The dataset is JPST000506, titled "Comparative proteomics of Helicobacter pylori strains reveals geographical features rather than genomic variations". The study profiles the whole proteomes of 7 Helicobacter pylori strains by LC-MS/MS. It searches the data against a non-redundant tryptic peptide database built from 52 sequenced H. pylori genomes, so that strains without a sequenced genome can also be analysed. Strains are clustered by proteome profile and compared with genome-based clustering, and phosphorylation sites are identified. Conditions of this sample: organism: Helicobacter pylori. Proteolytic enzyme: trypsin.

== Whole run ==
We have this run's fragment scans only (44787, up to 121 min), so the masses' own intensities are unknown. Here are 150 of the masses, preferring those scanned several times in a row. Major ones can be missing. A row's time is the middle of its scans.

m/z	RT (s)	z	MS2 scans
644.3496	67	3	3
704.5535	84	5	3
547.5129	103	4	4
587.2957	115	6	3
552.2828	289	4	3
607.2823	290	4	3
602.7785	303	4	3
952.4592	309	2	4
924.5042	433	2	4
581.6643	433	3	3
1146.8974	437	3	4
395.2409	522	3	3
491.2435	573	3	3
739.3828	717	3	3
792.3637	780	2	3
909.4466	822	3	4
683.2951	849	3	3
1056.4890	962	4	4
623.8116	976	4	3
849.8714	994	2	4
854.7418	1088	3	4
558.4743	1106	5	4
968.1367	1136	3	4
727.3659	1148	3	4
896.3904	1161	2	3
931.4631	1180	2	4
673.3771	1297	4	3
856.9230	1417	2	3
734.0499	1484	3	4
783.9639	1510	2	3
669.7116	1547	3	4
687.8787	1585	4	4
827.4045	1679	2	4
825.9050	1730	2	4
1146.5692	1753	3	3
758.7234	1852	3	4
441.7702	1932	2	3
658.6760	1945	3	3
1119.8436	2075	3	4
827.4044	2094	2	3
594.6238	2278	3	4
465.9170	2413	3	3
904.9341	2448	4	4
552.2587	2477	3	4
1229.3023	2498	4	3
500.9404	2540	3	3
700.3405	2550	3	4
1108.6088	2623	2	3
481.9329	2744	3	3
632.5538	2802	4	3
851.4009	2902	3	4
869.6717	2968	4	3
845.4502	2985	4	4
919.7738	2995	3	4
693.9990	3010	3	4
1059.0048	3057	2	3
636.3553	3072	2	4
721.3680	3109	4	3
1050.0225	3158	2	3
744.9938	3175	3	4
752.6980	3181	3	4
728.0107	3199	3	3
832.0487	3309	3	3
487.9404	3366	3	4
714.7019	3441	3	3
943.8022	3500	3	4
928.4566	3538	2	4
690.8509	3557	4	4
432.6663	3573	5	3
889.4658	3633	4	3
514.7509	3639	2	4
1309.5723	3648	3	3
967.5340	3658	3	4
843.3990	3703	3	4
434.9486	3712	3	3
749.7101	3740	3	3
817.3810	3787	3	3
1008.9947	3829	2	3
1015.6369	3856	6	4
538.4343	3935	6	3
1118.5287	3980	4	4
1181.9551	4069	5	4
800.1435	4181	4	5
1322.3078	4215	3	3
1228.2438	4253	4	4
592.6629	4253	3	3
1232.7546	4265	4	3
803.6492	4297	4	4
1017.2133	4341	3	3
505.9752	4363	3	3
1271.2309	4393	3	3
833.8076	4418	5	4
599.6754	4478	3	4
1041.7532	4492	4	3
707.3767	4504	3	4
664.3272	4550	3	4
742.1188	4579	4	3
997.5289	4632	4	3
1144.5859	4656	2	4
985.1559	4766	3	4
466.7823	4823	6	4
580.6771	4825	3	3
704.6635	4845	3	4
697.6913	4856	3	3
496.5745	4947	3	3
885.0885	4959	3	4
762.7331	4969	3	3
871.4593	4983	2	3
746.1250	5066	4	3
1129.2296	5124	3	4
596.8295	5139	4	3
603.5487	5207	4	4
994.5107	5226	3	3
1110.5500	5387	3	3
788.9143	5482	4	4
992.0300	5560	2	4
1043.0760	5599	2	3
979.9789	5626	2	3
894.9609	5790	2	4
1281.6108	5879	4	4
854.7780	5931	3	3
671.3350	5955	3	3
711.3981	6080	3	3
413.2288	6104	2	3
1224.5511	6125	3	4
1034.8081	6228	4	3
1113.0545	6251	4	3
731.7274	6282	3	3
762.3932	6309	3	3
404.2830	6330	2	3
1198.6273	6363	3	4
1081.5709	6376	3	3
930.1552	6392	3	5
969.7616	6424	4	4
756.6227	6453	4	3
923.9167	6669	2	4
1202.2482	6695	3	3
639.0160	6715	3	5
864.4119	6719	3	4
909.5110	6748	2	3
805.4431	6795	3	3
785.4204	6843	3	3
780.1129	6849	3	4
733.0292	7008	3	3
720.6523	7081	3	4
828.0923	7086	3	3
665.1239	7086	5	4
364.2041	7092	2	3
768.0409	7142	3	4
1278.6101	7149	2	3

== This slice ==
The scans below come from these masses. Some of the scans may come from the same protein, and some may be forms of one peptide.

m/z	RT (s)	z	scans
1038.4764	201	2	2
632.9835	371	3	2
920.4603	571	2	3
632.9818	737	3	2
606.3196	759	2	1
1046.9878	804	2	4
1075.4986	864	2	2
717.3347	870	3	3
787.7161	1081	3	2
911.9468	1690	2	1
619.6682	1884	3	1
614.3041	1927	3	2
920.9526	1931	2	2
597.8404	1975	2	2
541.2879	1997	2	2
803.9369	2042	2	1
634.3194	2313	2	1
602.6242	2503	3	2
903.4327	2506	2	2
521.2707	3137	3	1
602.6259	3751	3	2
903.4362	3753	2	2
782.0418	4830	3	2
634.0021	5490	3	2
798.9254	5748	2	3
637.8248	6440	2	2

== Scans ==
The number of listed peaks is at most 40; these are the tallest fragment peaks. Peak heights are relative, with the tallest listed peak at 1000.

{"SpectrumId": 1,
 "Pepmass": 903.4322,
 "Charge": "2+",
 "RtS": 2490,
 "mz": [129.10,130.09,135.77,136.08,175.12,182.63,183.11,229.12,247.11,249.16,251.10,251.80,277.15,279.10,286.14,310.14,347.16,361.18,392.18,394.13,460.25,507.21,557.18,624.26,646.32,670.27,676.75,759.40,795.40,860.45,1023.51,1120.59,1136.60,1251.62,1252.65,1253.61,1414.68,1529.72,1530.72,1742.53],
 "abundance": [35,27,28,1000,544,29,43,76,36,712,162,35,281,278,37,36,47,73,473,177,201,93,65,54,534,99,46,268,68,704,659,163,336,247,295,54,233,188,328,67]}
Fragment ions: 175.12 [y1]; 361.18 [y3]; 460.25 [y4]; 646.32 [y6]; 759.40 [y7]; 860.45 [y8]; 1023.51 [y9]; 1136.60 [y10]; 1251.62 [y11]; 1414.68 [y12]; 1529.72 [y13]; 277.15 [b2]; 392.18 [b3]; 670.27 [b5]; 249.16 [a2]; 229.12 [internal DL]; 251.10 [internal YD-CO]; 279.10 [internal YD]; 286.14 [internal GEV]; 394.13 [internal DYD]; 507.21 [internal DYDL]; 136.08 [immonium Y]; 1530.72 [y13+i]
Ranking:
1. LYDYDLYTLGEVADR (confident, 99%)

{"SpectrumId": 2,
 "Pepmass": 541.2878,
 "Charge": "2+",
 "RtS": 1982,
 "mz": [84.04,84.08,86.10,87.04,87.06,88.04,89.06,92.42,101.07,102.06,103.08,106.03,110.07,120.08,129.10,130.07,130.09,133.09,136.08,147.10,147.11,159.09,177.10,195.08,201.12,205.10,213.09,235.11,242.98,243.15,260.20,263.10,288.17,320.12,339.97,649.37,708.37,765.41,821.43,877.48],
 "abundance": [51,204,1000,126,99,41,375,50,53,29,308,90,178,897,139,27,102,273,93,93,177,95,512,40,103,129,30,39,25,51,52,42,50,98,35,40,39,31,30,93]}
Fragment ions: 147.11 [y1]; 260.20 [y2]; 649.37 [y5]; 877.48 [y7]; 205.10 [b2]; 320.12 [b3]; 129.10 [y1-H2O]; 130.09 [y1-NH3]; 177.10 [a2]; 235.11 [internal FD-CO]; 263.10 [internal FD]; 84.04 [immonium Q-NH3]; 84.08 [immonium K-NH3]; 86.10 [immonium L/I]; 87.06 [immonium N]; 88.04 [immonium D]; 101.07 [immonium Q]; 120.08 [immonium F]
Ranking:
1. GFDLQNFIK (likely, 80%)

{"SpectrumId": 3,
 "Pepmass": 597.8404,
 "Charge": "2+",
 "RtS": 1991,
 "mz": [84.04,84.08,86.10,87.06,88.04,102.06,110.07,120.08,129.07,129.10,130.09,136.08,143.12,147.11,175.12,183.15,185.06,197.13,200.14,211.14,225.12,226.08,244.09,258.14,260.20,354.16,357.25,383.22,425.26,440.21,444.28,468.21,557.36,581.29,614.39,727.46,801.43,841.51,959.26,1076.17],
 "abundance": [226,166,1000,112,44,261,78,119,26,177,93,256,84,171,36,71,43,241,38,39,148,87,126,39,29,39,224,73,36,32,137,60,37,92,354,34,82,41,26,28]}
Fragment ions: 147.11 [y1]; 260.20 [y2]; 357.25 [y3]; 444.28 [y4]; 557.36 [y5]; 614.39 [y6]; 727.46 [y7]; 841.51 [y8]; 225.12 [b2]; 354.16 [b3]; 468.21 [b4]; 581.29 [b5]; 129.10 [y1-H2O]; 130.09 [y1-NH3]; 84.04 [a1]; 197.13 [a2]; 440.21 [a4]; 183.15 [internal PI-CO]; 211.14 [internal PI]; 226.08 [internal EN-H2O]; 244.09 [internal EN]; 258.14 [internal GLS]; 84.08 [immonium K-NH3]; 86.10 [immonium L/I]; 87.06 [immonium N]; 102.06 [immonium E]
Ranking:
1. [-17.0265]-QLENLGLSPIK (confident, 99%)

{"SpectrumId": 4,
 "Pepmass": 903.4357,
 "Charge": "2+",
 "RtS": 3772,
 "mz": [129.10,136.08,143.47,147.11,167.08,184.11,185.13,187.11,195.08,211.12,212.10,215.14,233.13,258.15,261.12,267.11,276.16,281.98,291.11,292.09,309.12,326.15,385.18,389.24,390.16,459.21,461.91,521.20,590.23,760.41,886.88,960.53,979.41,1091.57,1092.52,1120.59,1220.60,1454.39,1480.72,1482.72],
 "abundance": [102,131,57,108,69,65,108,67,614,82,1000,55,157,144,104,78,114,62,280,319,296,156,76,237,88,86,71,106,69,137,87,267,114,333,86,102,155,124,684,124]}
Fragment ions: 147.11 [y1]; 276.16 [y2]; 389.24 [y3]; 760.41 [y6]; 960.53 [y8]; 1091.57 [y9]; 1220.60 [y10]; 1480.72 [y12]; 212.10 [b2]; 326.15 [b3]; 129.10 [y1-H2O]; 258.15 [y2-H2O]; 195.08 [b2-NH3]; 309.12 [b3-NH3]; 184.11 [a2]; 233.13 [internal PY-CO]; 261.12 [internal PY]; 390.16 [internal PYE]; 459.21 [internal SLEE]; 136.08 [immonium Y]
Ranking:
1. NPNPYEMSLEEILEK (confident, 99%)

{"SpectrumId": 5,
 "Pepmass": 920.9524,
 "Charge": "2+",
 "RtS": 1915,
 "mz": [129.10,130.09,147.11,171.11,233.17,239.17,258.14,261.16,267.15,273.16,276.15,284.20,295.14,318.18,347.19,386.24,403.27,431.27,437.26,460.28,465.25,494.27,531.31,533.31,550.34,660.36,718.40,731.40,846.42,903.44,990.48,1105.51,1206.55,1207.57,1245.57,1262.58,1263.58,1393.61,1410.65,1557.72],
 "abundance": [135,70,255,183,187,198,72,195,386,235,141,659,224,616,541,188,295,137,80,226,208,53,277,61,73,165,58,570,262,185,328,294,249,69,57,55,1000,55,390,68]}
Fragment ions: 147.11 [y1]; 276.15 [y2]; 347.19 [y3]; 460.28 [y4]; 531.31 [y5]; 660.36 [y6]; 731.40 [y7]; 846.42 [y8]; 903.44 [y9]; 990.48 [y10]; 1105.51 [y11]; 1206.55 [y12]; 1263.58 [y13]; 1410.65 [y14]; 1557.72 [y15]; 171.11 [b2]; 284.20 [b3]; 431.27 [b4]; 129.10 [y1-H2O]; 130.09 [y1-NH3]; 258.14 [y2-H2O]; 1245.57 [y13-H2O]; 1393.61 [y14-NH3]; 718.40 [b7-H2O]; 403.27 [a4]; 233.17 [internal IF-CO]; 261.16 [internal IF]; 267.15 [internal FF-CO]; 295.14 [internal FF]; 318.18 [internal GIF]; 465.25 [internal GIFF]
Ranking:
1. IGIFFGTDSGN[+0.9840]AEAIAEK (confident, 99%)

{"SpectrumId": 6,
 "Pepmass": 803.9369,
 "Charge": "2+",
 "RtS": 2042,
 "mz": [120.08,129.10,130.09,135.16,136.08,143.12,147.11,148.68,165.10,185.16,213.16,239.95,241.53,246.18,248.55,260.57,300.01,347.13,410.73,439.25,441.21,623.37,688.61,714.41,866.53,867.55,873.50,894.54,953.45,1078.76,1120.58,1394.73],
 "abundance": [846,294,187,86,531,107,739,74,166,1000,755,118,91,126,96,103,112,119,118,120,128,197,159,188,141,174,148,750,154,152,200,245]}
Fragment ions: 147.11 [y1]; 246.18 [y2]; 623.37 [y5]; 1394.73 [y11]; 213.16 [b2]; 129.10 [y1-H2O]; 130.09 [y1-NH3]; 185.16 [a2]; 120.08 [immonium F]; 136.08 [immonium Y]
Ranking:
1. IVFQDMLHYTIVK (probable, 90%)

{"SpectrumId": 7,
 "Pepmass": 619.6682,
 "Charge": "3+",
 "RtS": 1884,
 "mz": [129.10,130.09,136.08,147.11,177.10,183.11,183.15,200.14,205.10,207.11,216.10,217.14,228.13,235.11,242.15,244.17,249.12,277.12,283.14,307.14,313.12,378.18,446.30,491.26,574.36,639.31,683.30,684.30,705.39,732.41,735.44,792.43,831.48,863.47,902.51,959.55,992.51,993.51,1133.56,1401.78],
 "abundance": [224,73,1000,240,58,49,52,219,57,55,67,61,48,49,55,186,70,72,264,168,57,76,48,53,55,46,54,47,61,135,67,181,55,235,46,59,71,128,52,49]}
Fragment ions: 147.11 [y1]; 307.14 [y2]; 378.18 [y3]; 491.26 [y4]; 732.41 [y6]; 831.48 [y7]; 959.55 [y8]; 228.13 [b2]; 129.10 [y1-H2O]; 130.09 [y1-NH3]; 863.47 [y16-NH3(2+)]; 639.31 [b6-H2O]; 200.14 [a2]; 242.15 [internal GAL]
Ranking:
1. NINESVGALQVLQIAC[+57.0215]K (confident, 99%)

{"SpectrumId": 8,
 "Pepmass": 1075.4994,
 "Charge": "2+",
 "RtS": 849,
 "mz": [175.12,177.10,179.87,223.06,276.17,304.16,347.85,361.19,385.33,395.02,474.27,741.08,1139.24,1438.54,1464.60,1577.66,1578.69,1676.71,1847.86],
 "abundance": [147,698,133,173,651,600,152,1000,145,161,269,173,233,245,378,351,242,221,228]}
Fragment ions: 175.12 [y1]; 1464.60 [y12]; 1577.66 [y13]; 1676.71 [y14]; 304.16 [b2]; 361.19 [b3]; 474.27 [b4]; 177.10 [a1]; 276.17 [a2]
Ranking:
1. [+57.0215]-FVGLVIDEDNQDDLTDER (unlikely, 35%)

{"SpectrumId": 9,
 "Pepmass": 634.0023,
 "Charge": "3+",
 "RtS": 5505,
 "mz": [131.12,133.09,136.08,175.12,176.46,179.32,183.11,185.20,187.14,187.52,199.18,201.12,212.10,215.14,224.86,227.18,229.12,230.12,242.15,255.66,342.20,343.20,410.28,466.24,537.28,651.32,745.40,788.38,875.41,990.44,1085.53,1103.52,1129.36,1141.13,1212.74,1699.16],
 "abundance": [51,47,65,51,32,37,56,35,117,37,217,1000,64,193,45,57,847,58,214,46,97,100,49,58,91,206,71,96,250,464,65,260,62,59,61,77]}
Fragment ions: 175.12 [y1]; 466.24 [y4]; 537.28 [y5]; 651.32 [y6]; 788.38 [y7]; 875.41 [y8]; 990.44 [y9]; 1103.52 [y10]; 229.12 [b2]; 342.20 [b3]; 201.12 [a2]; 187.14 [internal TL-CO]; 199.18 [internal LL-CO]; 215.14 [internal TL]; 227.18 [internal LL]; 242.15 [internal LQ]; 343.20 [internal LQT]; 136.08 [immonium Y]; 230.12 [b2+i]
Ranking:
1. DLLQTLLIDSHNAGYAR (confident, 99%)

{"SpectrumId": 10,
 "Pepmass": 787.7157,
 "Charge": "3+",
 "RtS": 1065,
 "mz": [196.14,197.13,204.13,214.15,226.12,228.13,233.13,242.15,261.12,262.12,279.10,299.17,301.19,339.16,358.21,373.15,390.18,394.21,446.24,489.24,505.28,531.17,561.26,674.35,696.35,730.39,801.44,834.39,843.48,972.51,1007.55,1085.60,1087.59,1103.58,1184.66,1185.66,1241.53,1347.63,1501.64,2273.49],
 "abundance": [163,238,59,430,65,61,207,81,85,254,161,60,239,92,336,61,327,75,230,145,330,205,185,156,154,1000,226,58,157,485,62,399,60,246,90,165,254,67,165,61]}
Fragment ions: 204.13 [y2]; 301.19 [y3]; 358.21 [y4]; 505.28 [y5]; 730.39 [y7]; 843.48 [y8]; 1103.58 [y10]; 242.15 [b2]; 299.17 [b3]; 339.16 [b4-NH3]; 696.35 [b7-H2O]; 834.39 [b8-NH3]; 1241.53 [b11-NH3]; 1501.64 [b13-NH3]; 214.15 [a2]; 226.12 [internal PQ]; 228.13 [internal LN]; 233.13 [internal PY-CO]; 261.12 [internal PY]; 279.10 [internal YD]
Ranking:
1. QLGGMLNHYDEPYLPQFGPGK (confident, 99%)

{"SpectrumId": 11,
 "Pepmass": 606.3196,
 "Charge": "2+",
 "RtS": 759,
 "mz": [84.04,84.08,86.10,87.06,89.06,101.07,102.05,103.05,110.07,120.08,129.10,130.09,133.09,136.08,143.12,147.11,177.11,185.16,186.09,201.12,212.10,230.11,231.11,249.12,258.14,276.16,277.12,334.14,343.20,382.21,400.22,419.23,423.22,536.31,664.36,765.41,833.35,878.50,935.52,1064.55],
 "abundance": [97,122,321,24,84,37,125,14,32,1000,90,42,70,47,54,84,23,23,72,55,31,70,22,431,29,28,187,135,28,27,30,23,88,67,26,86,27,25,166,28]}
Fragment ions: -
Ranking: not identified

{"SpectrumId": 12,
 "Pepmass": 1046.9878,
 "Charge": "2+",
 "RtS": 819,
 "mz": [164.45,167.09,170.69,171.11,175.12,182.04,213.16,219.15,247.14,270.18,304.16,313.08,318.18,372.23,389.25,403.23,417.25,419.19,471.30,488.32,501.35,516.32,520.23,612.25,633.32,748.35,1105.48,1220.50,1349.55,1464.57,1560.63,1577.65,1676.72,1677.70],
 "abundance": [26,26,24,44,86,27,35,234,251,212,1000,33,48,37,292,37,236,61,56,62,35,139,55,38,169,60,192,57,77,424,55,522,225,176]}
Fragment ions: 175.12 [y1]; 419.19 [y3]; 520.23 [y4]; 633.32 [y5]; 748.35 [y6]; 1105.48 [y9]; 1220.50 [y10]; 1349.55 [y11]; 1464.57 [y12]; 1577.65 [y13]; 1676.72 [y14]; 247.14 [b2]; 304.16 [b3]; 417.25 [b4]; 516.32 [b5]; 1560.63 [y13-NH3]; 219.15 [a2]; 389.25 [a4]; 488.32 [a5]; 171.11 [internal GL]; 213.16 [internal LV]; 270.18 [internal VGL]
Ranking:
1. FVGLVIDEDNQDDLTDER (confident, 99%)

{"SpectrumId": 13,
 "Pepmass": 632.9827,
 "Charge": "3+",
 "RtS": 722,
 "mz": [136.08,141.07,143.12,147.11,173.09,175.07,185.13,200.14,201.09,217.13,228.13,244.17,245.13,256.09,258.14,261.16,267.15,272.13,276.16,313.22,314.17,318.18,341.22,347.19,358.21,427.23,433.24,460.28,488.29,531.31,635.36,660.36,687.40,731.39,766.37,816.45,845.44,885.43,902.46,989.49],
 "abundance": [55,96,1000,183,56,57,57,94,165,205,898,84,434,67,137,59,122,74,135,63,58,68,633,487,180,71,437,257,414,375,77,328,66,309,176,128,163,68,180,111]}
Against scan 5, the neutral mass is about 56.04 Da heavier. The peaks in common include scan 5's y1, y2, y3, y4, y5, y6 and y7. Shifted by that mass: scan 5's y8 to 902.46 (y9 here).
Fragment ions: 147.11 [y1]; 276.16 [y2]; 347.19 [y3]; 460.28 [y4]; 531.31 [y5]; 660.36 [y6]; 731.39 [y7]; 845.44 [y8]; 902.46 [y9]; 989.49 [y10]; 228.13 [b2]; 341.22 [b3]; 488.29 [b4]; 635.36 [b5]; 258.14 [y2-H2O]; 885.43 [y9-NH3]; 143.12 [a1]; 200.14 [a2]; 313.22 [a3]; 173.09 [internal AE-CO]; 185.13 [internal AI]; 201.09 [internal AE]; 261.16 [internal IF]; 272.13 [internal AEA]; 314.17 [internal EAI]; 318.18 [internal GIF]
Ranking:
1. [+57.0215]-IGIFFGTDSGNAEAIAEK (likely, 75%)

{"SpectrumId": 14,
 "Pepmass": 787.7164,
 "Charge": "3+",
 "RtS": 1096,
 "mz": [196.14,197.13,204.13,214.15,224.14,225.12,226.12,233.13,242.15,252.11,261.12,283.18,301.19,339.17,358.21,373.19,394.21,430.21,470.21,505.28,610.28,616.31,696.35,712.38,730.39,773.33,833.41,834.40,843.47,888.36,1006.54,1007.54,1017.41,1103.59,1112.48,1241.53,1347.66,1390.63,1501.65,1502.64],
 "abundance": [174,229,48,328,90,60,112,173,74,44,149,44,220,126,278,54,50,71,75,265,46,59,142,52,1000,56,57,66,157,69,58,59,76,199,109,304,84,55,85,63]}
Same precursor as scan 10. Recurring here: scan 10's b2, y2, y3, y4, y5, y7, y8 and y10.
Fragment ions: 204.13 [y2]; 301.19 [y3]; 358.21 [y4]; 505.28 [y5]; 730.39 [y7]; 843.47 [y8]; 1006.54 [y9]; 1103.59 [y10]; 1347.66 [y12]; 242.15 [b2]; 283.18 [y3-H2O]; 616.31 [y6-NH3]; 224.14 [b2-H2O]; 225.12 [b2-NH3]; 339.17 [b4-NH3]; 470.21 [b5-NH3]; 696.35 [b7-H2O]; 833.41 [b8-H2O]; 834.40 [b8-NH3]; 1112.48 [b10-NH3]; 1241.53 [b11-NH3]; 1501.65 [b13-NH3]; 214.15 [a2]; 226.12 [internal PQ]; 233.13 [internal PY-CO]; 252.11 [internal NH]; 261.12 [internal PY]; 373.19 [internal PQF]; 430.21 [internal PQFG]; 1007.54 [y9+i]
Ranking:
1. QLGGMLNHYDEPYLPQFGPGK (confident, 99%)

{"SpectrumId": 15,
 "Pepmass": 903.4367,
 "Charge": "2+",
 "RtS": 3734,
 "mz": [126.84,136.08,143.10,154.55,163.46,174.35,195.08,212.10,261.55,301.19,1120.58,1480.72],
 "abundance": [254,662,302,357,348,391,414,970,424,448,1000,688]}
Fragment ions: 1480.72 [y12]; 212.10 [b2]; 195.08 [b2-NH3]; 136.08 [immonium Y]
Ranking:
1. NPNPYEMSLEEILEK (possible, 60%)

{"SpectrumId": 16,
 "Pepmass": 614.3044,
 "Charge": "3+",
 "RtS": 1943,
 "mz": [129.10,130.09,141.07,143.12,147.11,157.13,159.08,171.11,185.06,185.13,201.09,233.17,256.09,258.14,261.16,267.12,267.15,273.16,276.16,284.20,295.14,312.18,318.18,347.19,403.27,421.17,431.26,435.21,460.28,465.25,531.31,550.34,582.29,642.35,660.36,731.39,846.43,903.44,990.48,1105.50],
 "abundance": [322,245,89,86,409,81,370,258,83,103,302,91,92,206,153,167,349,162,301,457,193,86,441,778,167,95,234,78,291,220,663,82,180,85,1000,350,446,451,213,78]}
The same neutral mass as scan 5, in a different charge state and at about the same time. The peaks in common include that scan's y4, y5, y6, y7, y8, y9, y10 and y11.
Fragment ions: 147.11 [y1]; 276.16 [y2]; 347.19 [y3]; 460.28 [y4]; 531.31 [y5]; 660.36 [y6]; 731.39 [y7]; 846.43 [y8]; 903.44 [y9]; 990.48 [y10]; 1105.50 [y11]; 171.11 [b2]; 284.20 [b3]; 431.26 [b4]; 129.10 [y1-H2O]; 130.09 [y1-NH3]; 258.14 [y2-H2O]; 642.35 [y6-H2O]; 143.12 [a2]; 403.27 [a4]; 141.07 [internal GT-H2O]; 157.13 [internal AI-CO]; 159.08 [internal GT]; 185.13 [internal AI]; 201.09 [internal AE]; 233.17 [internal IF-CO]; 261.16 [internal IF]; 267.15 [internal FF-CO]; 295.14 [internal FF]; 318.18 [internal GIF]; 421.17 [internal FGTD]; 465.25 [internal GIFF]
Ranking:
1. IGIFFGTDSGN[+0.9840]AEAIAEK (confident, 99%)

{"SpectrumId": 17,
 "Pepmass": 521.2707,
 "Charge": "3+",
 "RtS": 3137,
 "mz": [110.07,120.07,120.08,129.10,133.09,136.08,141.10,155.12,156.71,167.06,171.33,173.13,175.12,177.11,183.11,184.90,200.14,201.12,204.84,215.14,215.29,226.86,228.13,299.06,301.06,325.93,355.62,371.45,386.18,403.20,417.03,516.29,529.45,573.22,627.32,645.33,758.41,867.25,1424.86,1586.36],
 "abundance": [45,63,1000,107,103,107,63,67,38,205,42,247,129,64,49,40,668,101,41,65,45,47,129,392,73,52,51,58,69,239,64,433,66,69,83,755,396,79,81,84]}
Fragment ions: 175.12 [y1]; 403.20 [y3]; 516.29 [y4]; 645.33 [y5]; 758.41 [y6]; 228.13 [b2]; 386.18 [y3-NH3]; 627.32 [y5-H2O]; 200.14 [a2]; 173.13 [internal IS-CO]; 183.11 [internal IS-H2O]; 201.12 [internal IS]; 120.08 [immonium F]
Ranking:
1. NISIDNFLEINNR (possible, 50%)
2. NISLDNFLEINNR (possible, 50%)

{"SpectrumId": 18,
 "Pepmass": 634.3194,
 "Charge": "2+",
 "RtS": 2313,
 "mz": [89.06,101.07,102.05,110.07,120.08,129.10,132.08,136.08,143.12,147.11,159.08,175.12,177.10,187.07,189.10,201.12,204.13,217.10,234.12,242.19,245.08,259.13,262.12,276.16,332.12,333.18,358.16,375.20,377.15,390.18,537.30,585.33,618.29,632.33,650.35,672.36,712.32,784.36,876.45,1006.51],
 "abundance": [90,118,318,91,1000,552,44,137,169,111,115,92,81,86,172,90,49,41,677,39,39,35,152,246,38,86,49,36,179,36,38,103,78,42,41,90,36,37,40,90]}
Fragment ions: 276.16 [y2]; 650.35 [y5]; 1006.51 [y8]; 262.12 [b2]; 377.15 [b3]; 618.29 [b5]; 259.13 [y2-NH3]; 632.33 [y5-H2O]; 234.12 [a2]; 242.19 [internal IK]; 375.20 [internal NFI]; 390.18 [internal QNF]; 101.07 [immonium Q]; 102.05 [immonium E]; 120.08 [immonium F]
Ranking:
1. [+57.0215]-GFDLQNFIKE (possible, 40%)

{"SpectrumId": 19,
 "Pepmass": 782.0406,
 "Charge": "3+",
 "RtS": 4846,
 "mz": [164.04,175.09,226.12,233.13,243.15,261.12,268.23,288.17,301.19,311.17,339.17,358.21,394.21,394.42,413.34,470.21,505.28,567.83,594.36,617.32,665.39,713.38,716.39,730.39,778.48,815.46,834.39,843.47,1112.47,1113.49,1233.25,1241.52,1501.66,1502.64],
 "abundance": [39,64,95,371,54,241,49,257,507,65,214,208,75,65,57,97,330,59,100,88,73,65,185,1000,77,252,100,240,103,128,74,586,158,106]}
Compared with scan 10, the neutral mass is about 17.03 Da lighter. Shared peaks include scan 10's y3, y4, y5, y7 and y8.
Fragment ions: 301.19 [y3]; 358.21 [y4]; 505.28 [y5]; 730.39 [y7]; 843.47 [y8]; 339.17 [b4]; 470.21 [b5]; 834.39 [b8]; 1112.47 [b10]; 1241.52 [b11]; 1501.66 [b13]; 311.17 [a4]; 226.12 [internal PQ]; 233.13 [internal PY-CO]; 261.12 [internal PY]
Ranking:
1. [-17.0265]-QLGGMLNHYDEPYLPQFGPGK (confident, 99%)

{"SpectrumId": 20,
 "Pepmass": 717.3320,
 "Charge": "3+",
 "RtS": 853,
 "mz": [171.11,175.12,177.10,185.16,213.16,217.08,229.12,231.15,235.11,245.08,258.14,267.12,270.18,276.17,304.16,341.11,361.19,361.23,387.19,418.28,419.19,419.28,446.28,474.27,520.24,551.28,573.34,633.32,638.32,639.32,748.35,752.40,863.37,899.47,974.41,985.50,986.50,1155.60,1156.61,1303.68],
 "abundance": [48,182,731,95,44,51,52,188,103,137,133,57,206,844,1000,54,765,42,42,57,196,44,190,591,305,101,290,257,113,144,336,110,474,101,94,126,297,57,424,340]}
Against scan 12, this peptide measures about 57.01 Da heavier. Shared peaks include scan 12's y1, y3, y4, y5 and y6. Moved by the same mass: scan 12's b2 to 304.16, b4 to 474.27, b5 to 573.34.
Fragment ions: 175.12 [y1]; 419.19 [y3]; 520.24 [y4]; 633.32 [y5]; 748.35 [y6]; 863.37 [y7]; 304.16 [b2]; 361.19 [b3]; 474.27 [b4]; 573.34 [b5]; 974.41 [y8-NH3]; 177.10 [a1]; 276.17 [a2]; 446.28 [a4]; 171.11 [internal GL]; 185.16 [internal LV-CO]; 213.16 [internal LV]; 217.08 [internal TD]; 229.12 [internal ID]; 245.08 [internal DE]; 270.18 [internal VGL]
Ranking:
1. [+57.0215]-FVGLVIDEDNQDDLTDER (likely, 75%)

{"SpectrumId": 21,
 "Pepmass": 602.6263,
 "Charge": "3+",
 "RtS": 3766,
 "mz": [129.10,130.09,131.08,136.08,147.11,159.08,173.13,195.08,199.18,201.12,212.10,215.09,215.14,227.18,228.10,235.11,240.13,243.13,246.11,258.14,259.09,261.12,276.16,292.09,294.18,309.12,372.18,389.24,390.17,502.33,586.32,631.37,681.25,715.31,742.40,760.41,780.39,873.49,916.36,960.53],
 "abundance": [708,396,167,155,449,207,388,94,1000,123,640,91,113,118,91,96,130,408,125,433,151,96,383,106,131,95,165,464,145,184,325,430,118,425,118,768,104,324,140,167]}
The same neutral mass as scan 4, at another charge and at about the same time. The peaks in common include that scan's b2, y1, y2, y3, y6 and y8.
Fragment ions: 147.11 [y1]; 276.16 [y2]; 389.24 [y3]; 502.33 [y4]; 631.37 [y5]; 760.41 [y6]; 873.49 [y7]; 960.53 [y8]; 212.10 [b2]; 715.31 [b6]; 129.10 [y1-H2O]; 130.09 [y1-NH3]; 258.14 [y2-H2O]; 742.40 [y6-H2O]; 195.08 [b2-NH3]; 309.12 [b3-NH3]; 916.36 [b8-NH3]; 173.13 [internal SL-CO]; 199.18 [internal IL-CO]; 201.12 [internal SL]; 215.14 [internal LE-CO]; 227.18 [internal IL]; 243.13 [internal LE]; 259.09 [internal EE]; 261.12 [internal PY]; 372.18 [internal LEE]; 390.17 [internal PYE]; 136.08 [immonium Y]
Ranking:
1. NPNPYEMSLEEILEK (confident, 99%)

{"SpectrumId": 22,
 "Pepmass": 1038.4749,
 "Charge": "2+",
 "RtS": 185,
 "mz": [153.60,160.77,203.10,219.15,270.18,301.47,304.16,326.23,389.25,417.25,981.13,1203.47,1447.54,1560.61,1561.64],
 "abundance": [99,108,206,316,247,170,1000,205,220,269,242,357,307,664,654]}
Fragment ions: 1203.47 [y10]; 1447.54 [y12]; 1560.61 [y13]; 304.16 [b3]; 417.25 [b4]; 219.15 [a2]; 389.25 [a4]; 270.18 [internal VGL]
Ranking:
1. FVGLVIDEDN[-17.0265]QDDLTDER (unlikely, 25%)
2. FVGLVIDEDNQ[-17.0265]DDLTDER (unlikely, 10%)

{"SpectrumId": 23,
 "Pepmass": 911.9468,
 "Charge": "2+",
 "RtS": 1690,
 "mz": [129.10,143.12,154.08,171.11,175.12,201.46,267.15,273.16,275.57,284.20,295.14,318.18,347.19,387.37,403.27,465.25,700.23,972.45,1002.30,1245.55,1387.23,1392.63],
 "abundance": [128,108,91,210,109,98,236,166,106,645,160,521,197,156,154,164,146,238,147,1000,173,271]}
Fragment ions: 347.19 [y3]; 972.45 [y10]; 1245.55 [y13]; 1392.63 [y14]; 171.11 [b2]; 284.20 [b3]; 129.10 [y1-H2O]; 143.12 [a2]; 267.15 [internal FF-CO]; 295.14 [internal FF]; 318.18 [internal GIF]; 465.25 [internal GIFF]
Ranking:
1. IGIFFGTDSGN[-17.0265]AEAIAEK (unlikely, 35%)

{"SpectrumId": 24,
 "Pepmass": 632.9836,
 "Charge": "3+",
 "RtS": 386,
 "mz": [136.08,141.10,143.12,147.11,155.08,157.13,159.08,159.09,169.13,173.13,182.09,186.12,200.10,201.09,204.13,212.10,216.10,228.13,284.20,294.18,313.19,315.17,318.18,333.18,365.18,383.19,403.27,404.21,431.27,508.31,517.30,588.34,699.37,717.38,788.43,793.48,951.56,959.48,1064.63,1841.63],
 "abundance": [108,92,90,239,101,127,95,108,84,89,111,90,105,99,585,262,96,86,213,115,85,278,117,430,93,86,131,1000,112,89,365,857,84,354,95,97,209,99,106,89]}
Compared with scan 16, this peptide measures about 56.04 Da heavier. Recurring here: scan 16's b3, b4 and y1. Moved by the same mass: scan 16's y9 to 959.48.
Fragment ions: 147.11 [y1]; 333.18 [y2]; 404.21 [y3]; 517.30 [y4]; 588.34 [y5]; 717.38 [y6]; 959.48 [y9]; 284.20 [b3]; 431.27 [b4]; 315.17 [y2-H2O]; 699.37 [y6-H2O]; 143.12 [a2]; 403.27 [a4]; 159.08 [internal GT]; 201.09 [internal AE]; 318.18 [internal GIF]
Ranking:
1. IGIFFGTDSGNAEAIAE[+57.0215]K (possible, 50%)
2. IGIFFGTDSGNAEAIAEK[+57.0215] (unlikely, 25%)

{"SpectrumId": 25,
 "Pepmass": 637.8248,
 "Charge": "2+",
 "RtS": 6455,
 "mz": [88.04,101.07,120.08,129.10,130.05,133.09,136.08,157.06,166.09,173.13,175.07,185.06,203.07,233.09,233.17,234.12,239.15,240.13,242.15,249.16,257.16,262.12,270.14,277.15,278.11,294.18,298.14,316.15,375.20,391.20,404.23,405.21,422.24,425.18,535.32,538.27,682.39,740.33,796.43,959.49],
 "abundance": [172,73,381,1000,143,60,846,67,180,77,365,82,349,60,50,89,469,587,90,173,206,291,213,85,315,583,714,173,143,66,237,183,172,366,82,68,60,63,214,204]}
Fragment ions: 166.09 [y1]; 294.18 [y2]; 422.24 [y3]; 535.32 [y4]; 682.39 [y5]; 796.43 [y6]; 959.49 [y7]; 203.07 [b2]; 316.15 [b3]; 740.33 [b6]; 277.15 [y2-NH3]; 404.23 [y3-H2O]; 405.21 [y3-NH3]; 185.06 [b2-H2O]; 298.14 [b3-H2O]; 88.04 [a1]; 175.07 [a2]; 234.12 [internal NF-CO]; 242.15 [internal IQ]; 257.16 [internal QK]; 262.12 [internal NF]; 278.11 [internal YN]; 375.20 [internal NFI]; 391.20 [internal LYN]; 425.18 [internal YNF]; 538.27 [internal LYNF]; 101.07 [immonium Q]; 120.08 [immonium F]; 136.08 [immonium Y]
Ranking:
1. DSLYNFIQKF (confident, 99%)

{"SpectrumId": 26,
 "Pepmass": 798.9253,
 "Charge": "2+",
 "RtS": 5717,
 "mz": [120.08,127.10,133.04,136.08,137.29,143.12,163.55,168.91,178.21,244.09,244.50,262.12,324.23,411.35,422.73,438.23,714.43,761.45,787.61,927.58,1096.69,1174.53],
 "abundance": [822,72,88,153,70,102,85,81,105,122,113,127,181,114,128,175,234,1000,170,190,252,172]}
Fragment ions: 438.23 [y3]; 761.45 [y6]; 244.09 [b3]; 324.23 [internal IPL]; 120.08 [immonium F]; 136.08 [immonium Y]
Ranking:
1. EGGFNAFIPLLYQK (possible, 60%)

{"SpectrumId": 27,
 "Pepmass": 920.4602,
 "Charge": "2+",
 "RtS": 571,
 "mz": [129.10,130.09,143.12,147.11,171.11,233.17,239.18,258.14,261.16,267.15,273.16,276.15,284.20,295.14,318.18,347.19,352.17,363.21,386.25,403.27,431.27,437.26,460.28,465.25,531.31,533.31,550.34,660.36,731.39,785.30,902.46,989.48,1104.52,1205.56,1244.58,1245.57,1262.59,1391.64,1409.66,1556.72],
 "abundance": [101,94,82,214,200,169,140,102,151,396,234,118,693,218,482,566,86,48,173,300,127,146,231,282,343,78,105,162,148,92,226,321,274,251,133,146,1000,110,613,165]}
Compared with scan 5, the neutral mass is about 0.98 Da lighter. The peaks in common include scan 5's b4, y1, y2, y3, y4, y5, y6 and y7. Shifted by that mass: scan 5's y9 to 902.46, y10 to 989.48, y11 to 1104.52, y12 to 1205.56, y13 to 1262.59.
Fragment ions: 147.11 [y1]; 276.15 [y2]; 347.19 [y3]; 460.28 [y4]; 531.31 [y5]; 660.36 [y6]; 731.39 [y7]; 902.46 [y9]; 989.48 [y10]; 1104.52 [y11]; 1205.56 [y12]; 1262.59 [y13]; 1409.66 [y14]; 1556.72 [y15]; 171.11 [b2]; 284.20 [b3]; 431.27 [b4]; 129.10 [y1-H2O]; 130.09 [y1-NH3]; 258.14 [y2-H2O]; 1244.58 [y13-H2O]; 1391.64 [y14-H2O]; 143.12 [a2]; 403.27 [a4]; 233.17 [internal IF-CO]; 261.16 [internal IF]; 267.15 [internal FF-CO]; 295.14 [internal FF]; 318.18 [internal GIF]; 352.17 [internal FFG]; 465.25 [internal GIFF]
Ranking:
1. IGIFFGTDSGNAEAIAEK (confident, 99%)

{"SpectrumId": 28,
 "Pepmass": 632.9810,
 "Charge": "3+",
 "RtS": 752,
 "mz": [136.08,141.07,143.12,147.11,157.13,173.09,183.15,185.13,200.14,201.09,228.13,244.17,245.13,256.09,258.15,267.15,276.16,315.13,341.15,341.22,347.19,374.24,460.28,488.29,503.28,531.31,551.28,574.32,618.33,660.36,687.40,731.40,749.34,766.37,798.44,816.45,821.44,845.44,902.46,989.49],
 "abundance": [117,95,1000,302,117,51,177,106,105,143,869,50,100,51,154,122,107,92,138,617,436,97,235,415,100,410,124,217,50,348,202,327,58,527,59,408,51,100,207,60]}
Against scan 27, this peptide measures about 57.02 Da heavier. The peaks in common include scan 27's y2, y3, y4, y5, y6, y7, y9 and y10. Shifted by that mass: that scan's b2 to 228.13, b3 to 341.22, b4 to 488.29.
Fragment ions: 147.11 [y1]; 276.16 [y2]; 347.19 [y3]; 460.28 [y4]; 531.31 [y5]; 660.36 [y6]; 731.40 [y7]; 845.44 [y8]; 902.46 [y9]; 989.49 [y10]; 228.13 [b2]; 341.22 [b3]; 488.29 [b4]; 258.15 [y2-H2O]; 143.12 [a1]; 200.14 [a2]; 157.13 [internal AI-CO]; 173.09 [internal AE-CO]; 185.13 [internal AI]; 201.09 [internal AE]; 315.13 [internal NAE]
Ranking:
1. [+57.0215]-IGIFFGTDSGNAEAIAEK (likely, 75%)

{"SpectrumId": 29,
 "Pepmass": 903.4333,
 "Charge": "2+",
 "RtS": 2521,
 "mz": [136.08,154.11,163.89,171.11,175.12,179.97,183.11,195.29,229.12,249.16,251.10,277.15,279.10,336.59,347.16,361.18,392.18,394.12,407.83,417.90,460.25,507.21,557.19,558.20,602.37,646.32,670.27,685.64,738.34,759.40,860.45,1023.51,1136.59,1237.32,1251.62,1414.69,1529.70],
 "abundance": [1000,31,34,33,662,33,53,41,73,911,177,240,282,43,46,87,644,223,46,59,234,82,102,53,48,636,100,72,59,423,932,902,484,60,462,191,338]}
The same precursor as scan 1. Shared peaks include that scan's y6, y7, y8, y9, y10, y11, y12 and y13.
Fragment ions: 175.12 [y1]; 361.18 [y3]; 460.25 [y4]; 646.32 [y6]; 759.40 [y7]; 860.45 [y8]; 1023.51 [y9]; 1136.59 [y10]; 1251.62 [y11]; 1414.69 [y12]; 1529.70 [y13]; 277.15 [b2]; 392.18 [b3]; 670.27 [b5]; 249.16 [a2]; 171.11 [internal LG]; 229.12 [internal DL]; 251.10 [internal YD-CO]; 279.10 [internal YD]; 394.12 [internal DYD]; 507.21 [internal DYDL]; 557.19 [internal YDYD]; 136.08 [immonium Y]
Ranking:
1. LYDYDLYTLGEVADR (confident, 99%)

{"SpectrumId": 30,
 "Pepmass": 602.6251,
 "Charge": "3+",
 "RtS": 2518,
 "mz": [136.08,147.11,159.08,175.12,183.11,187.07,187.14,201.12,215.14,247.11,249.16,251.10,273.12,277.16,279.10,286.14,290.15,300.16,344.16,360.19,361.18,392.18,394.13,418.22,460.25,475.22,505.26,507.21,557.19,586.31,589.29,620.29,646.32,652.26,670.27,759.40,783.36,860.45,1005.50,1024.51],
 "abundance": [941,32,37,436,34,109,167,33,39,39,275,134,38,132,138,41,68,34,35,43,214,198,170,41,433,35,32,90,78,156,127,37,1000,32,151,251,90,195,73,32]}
The same neutral mass as scan 29, at another charge and at about the same time. The peaks in common include scan 29's b3, b5, y1, y3, y4, y6, y7 and y8.
Fragment ions: 175.12 [y1]; 290.15 [y2]; 361.18 [y3]; 460.25 [y4]; 589.29 [y5]; 646.32 [y6]; 759.40 [y7]; 860.45 [y8]; 277.16 [b2]; 392.18 [b3]; 670.27 [b5]; 783.36 [b6]; 273.12 [y2-NH3]; 344.16 [y3-NH3]; 1005.50 [y9-H2O]; 652.26 [b5-H2O]; 249.16 [a2]; 159.08 [internal GE-CO]; 187.07 [internal GE]; 187.14 [internal TL-CO]; 215.14 [internal TL]; 251.10 [internal YD-CO]; 279.10 [internal YD]; 286.14 [internal GEV]; 300.16 [internal LGE]; 394.13 [internal DYD]; 507.21 [internal DYDL]; 557.19 [internal YDYD]; 136.08 [immonium Y]
Ranking:
1. LYDYDLYTLGEVADR (confident, 99%)

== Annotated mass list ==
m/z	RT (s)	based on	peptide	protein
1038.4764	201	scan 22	FVGLVIDEDN[-17.0265]QDDLTDER (only a guess)	fldA, if the peptide is right
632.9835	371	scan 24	IGIFFGTDSGNAEAIAE[+57.0215]K (uncertain)	fldA, if the peptide is right
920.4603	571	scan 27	IGIFFGTDSGNAEAIAEK	fldA
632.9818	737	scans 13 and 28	[+57.0215]-IGIFFGTDSGNAEAIAEK (uncertain)	fldA, if the peptide is right
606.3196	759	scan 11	unknown	-
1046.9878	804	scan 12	FVGLVIDEDNQDDLTDER	fldA
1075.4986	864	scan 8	[+57.0215]-FVGLVIDEDNQDDLTDER (only a guess)	fldA, if the peptide is right
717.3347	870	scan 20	[+57.0215]-FVGLVIDEDNQDDLTDER (uncertain)	fldA, if the peptide is right
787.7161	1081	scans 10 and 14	QLGGMLNHYDEPYLPQFGPGK	hopG
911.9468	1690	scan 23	IGIFFGTDSGN[-17.0265]AEAIAEK (only a guess)	fldA, if the peptide is right
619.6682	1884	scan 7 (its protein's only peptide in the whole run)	NINESVGALQVLQIAC[+57.0215]K	Uncharacterized protein (A0A2A6TBS5) (rests on one peptide)
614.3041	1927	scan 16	IGIFFGTDSGN[+0.9840]AEAIAEK	fldA
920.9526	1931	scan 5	IGIFFGTDSGN[+0.9840]AEAIAEK	fldA
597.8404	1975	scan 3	[-17.0265]-QLENLGLSPIK	Carboxynorspermidine/carboxyspermidine decarboxylase (A0AAX0RL30)
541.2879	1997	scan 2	GFDLQNFIK (uncertain)	phosphoglycolate phosphatase (A0A1Q9J8F5), if the peptide is right
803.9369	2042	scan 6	IVFQDMLHYTIVK	Carboxynorspermidine/carboxyspermidine decarboxylase (A0AAX0RL30)
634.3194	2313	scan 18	[+57.0215]-GFDLQNFIKE (only a guess)	phosphoglycolate phosphatase (A0A1Q9J8F5), if the peptide is right
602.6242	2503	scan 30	LYDYDLYTLGEVADR	mqnE
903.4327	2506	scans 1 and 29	LYDYDLYTLGEVADR	mqnE
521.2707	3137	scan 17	NISIDNFLEINNR (I or L uncertain)	vacA
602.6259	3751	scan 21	NPNPYEMSLEEILEK	mqnE
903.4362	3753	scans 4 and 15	NPNPYEMSLEEILEK	mqnE
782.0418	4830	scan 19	[-17.0265]-QLGGMLNHYDEPYLPQFGPGK	hopG
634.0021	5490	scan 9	DLLQTLLIDSHNAGYAR	vacA
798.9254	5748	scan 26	EGGFNAFIPLLYQK (uncertain)	mqnE, if the peptide is right
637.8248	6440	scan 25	DSLYNFIQKF	mqnE

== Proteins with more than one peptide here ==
- Scans 1, 4, 21, 25, 29 and 30: 3 peptides of Aminodeoxyfutalosine synthase (mqnE, O25368). These scans cover residues 21-35, 74-88 and 351-360 of its 360 residues. Scans 15 and 26 may belong here too.
- Scans 3 and 6: 2 peptides of Carboxynorspermidine/carboxyspermidine decarboxylase (BB432_00975, A0AAX0RL30). These scans cover residues 127-137 and 358-370 of its 405 residues.
- Scans 5, 12, 16 and 27: 2 peptides of Flavodoxin (fldA, Q9ZK53). These scans cover residues 4-21 and 134-151 of its 164 residues. Scans 8, 13, 20, 22, 23, 24 and 28 may belong here too.
- Scans 9 and 17: 2 peptides of Vacuolating cytotoxin autotransporter (vacA, Q60FM8). These scans cover residues 194-206 and 915-931 of its 1296 residues.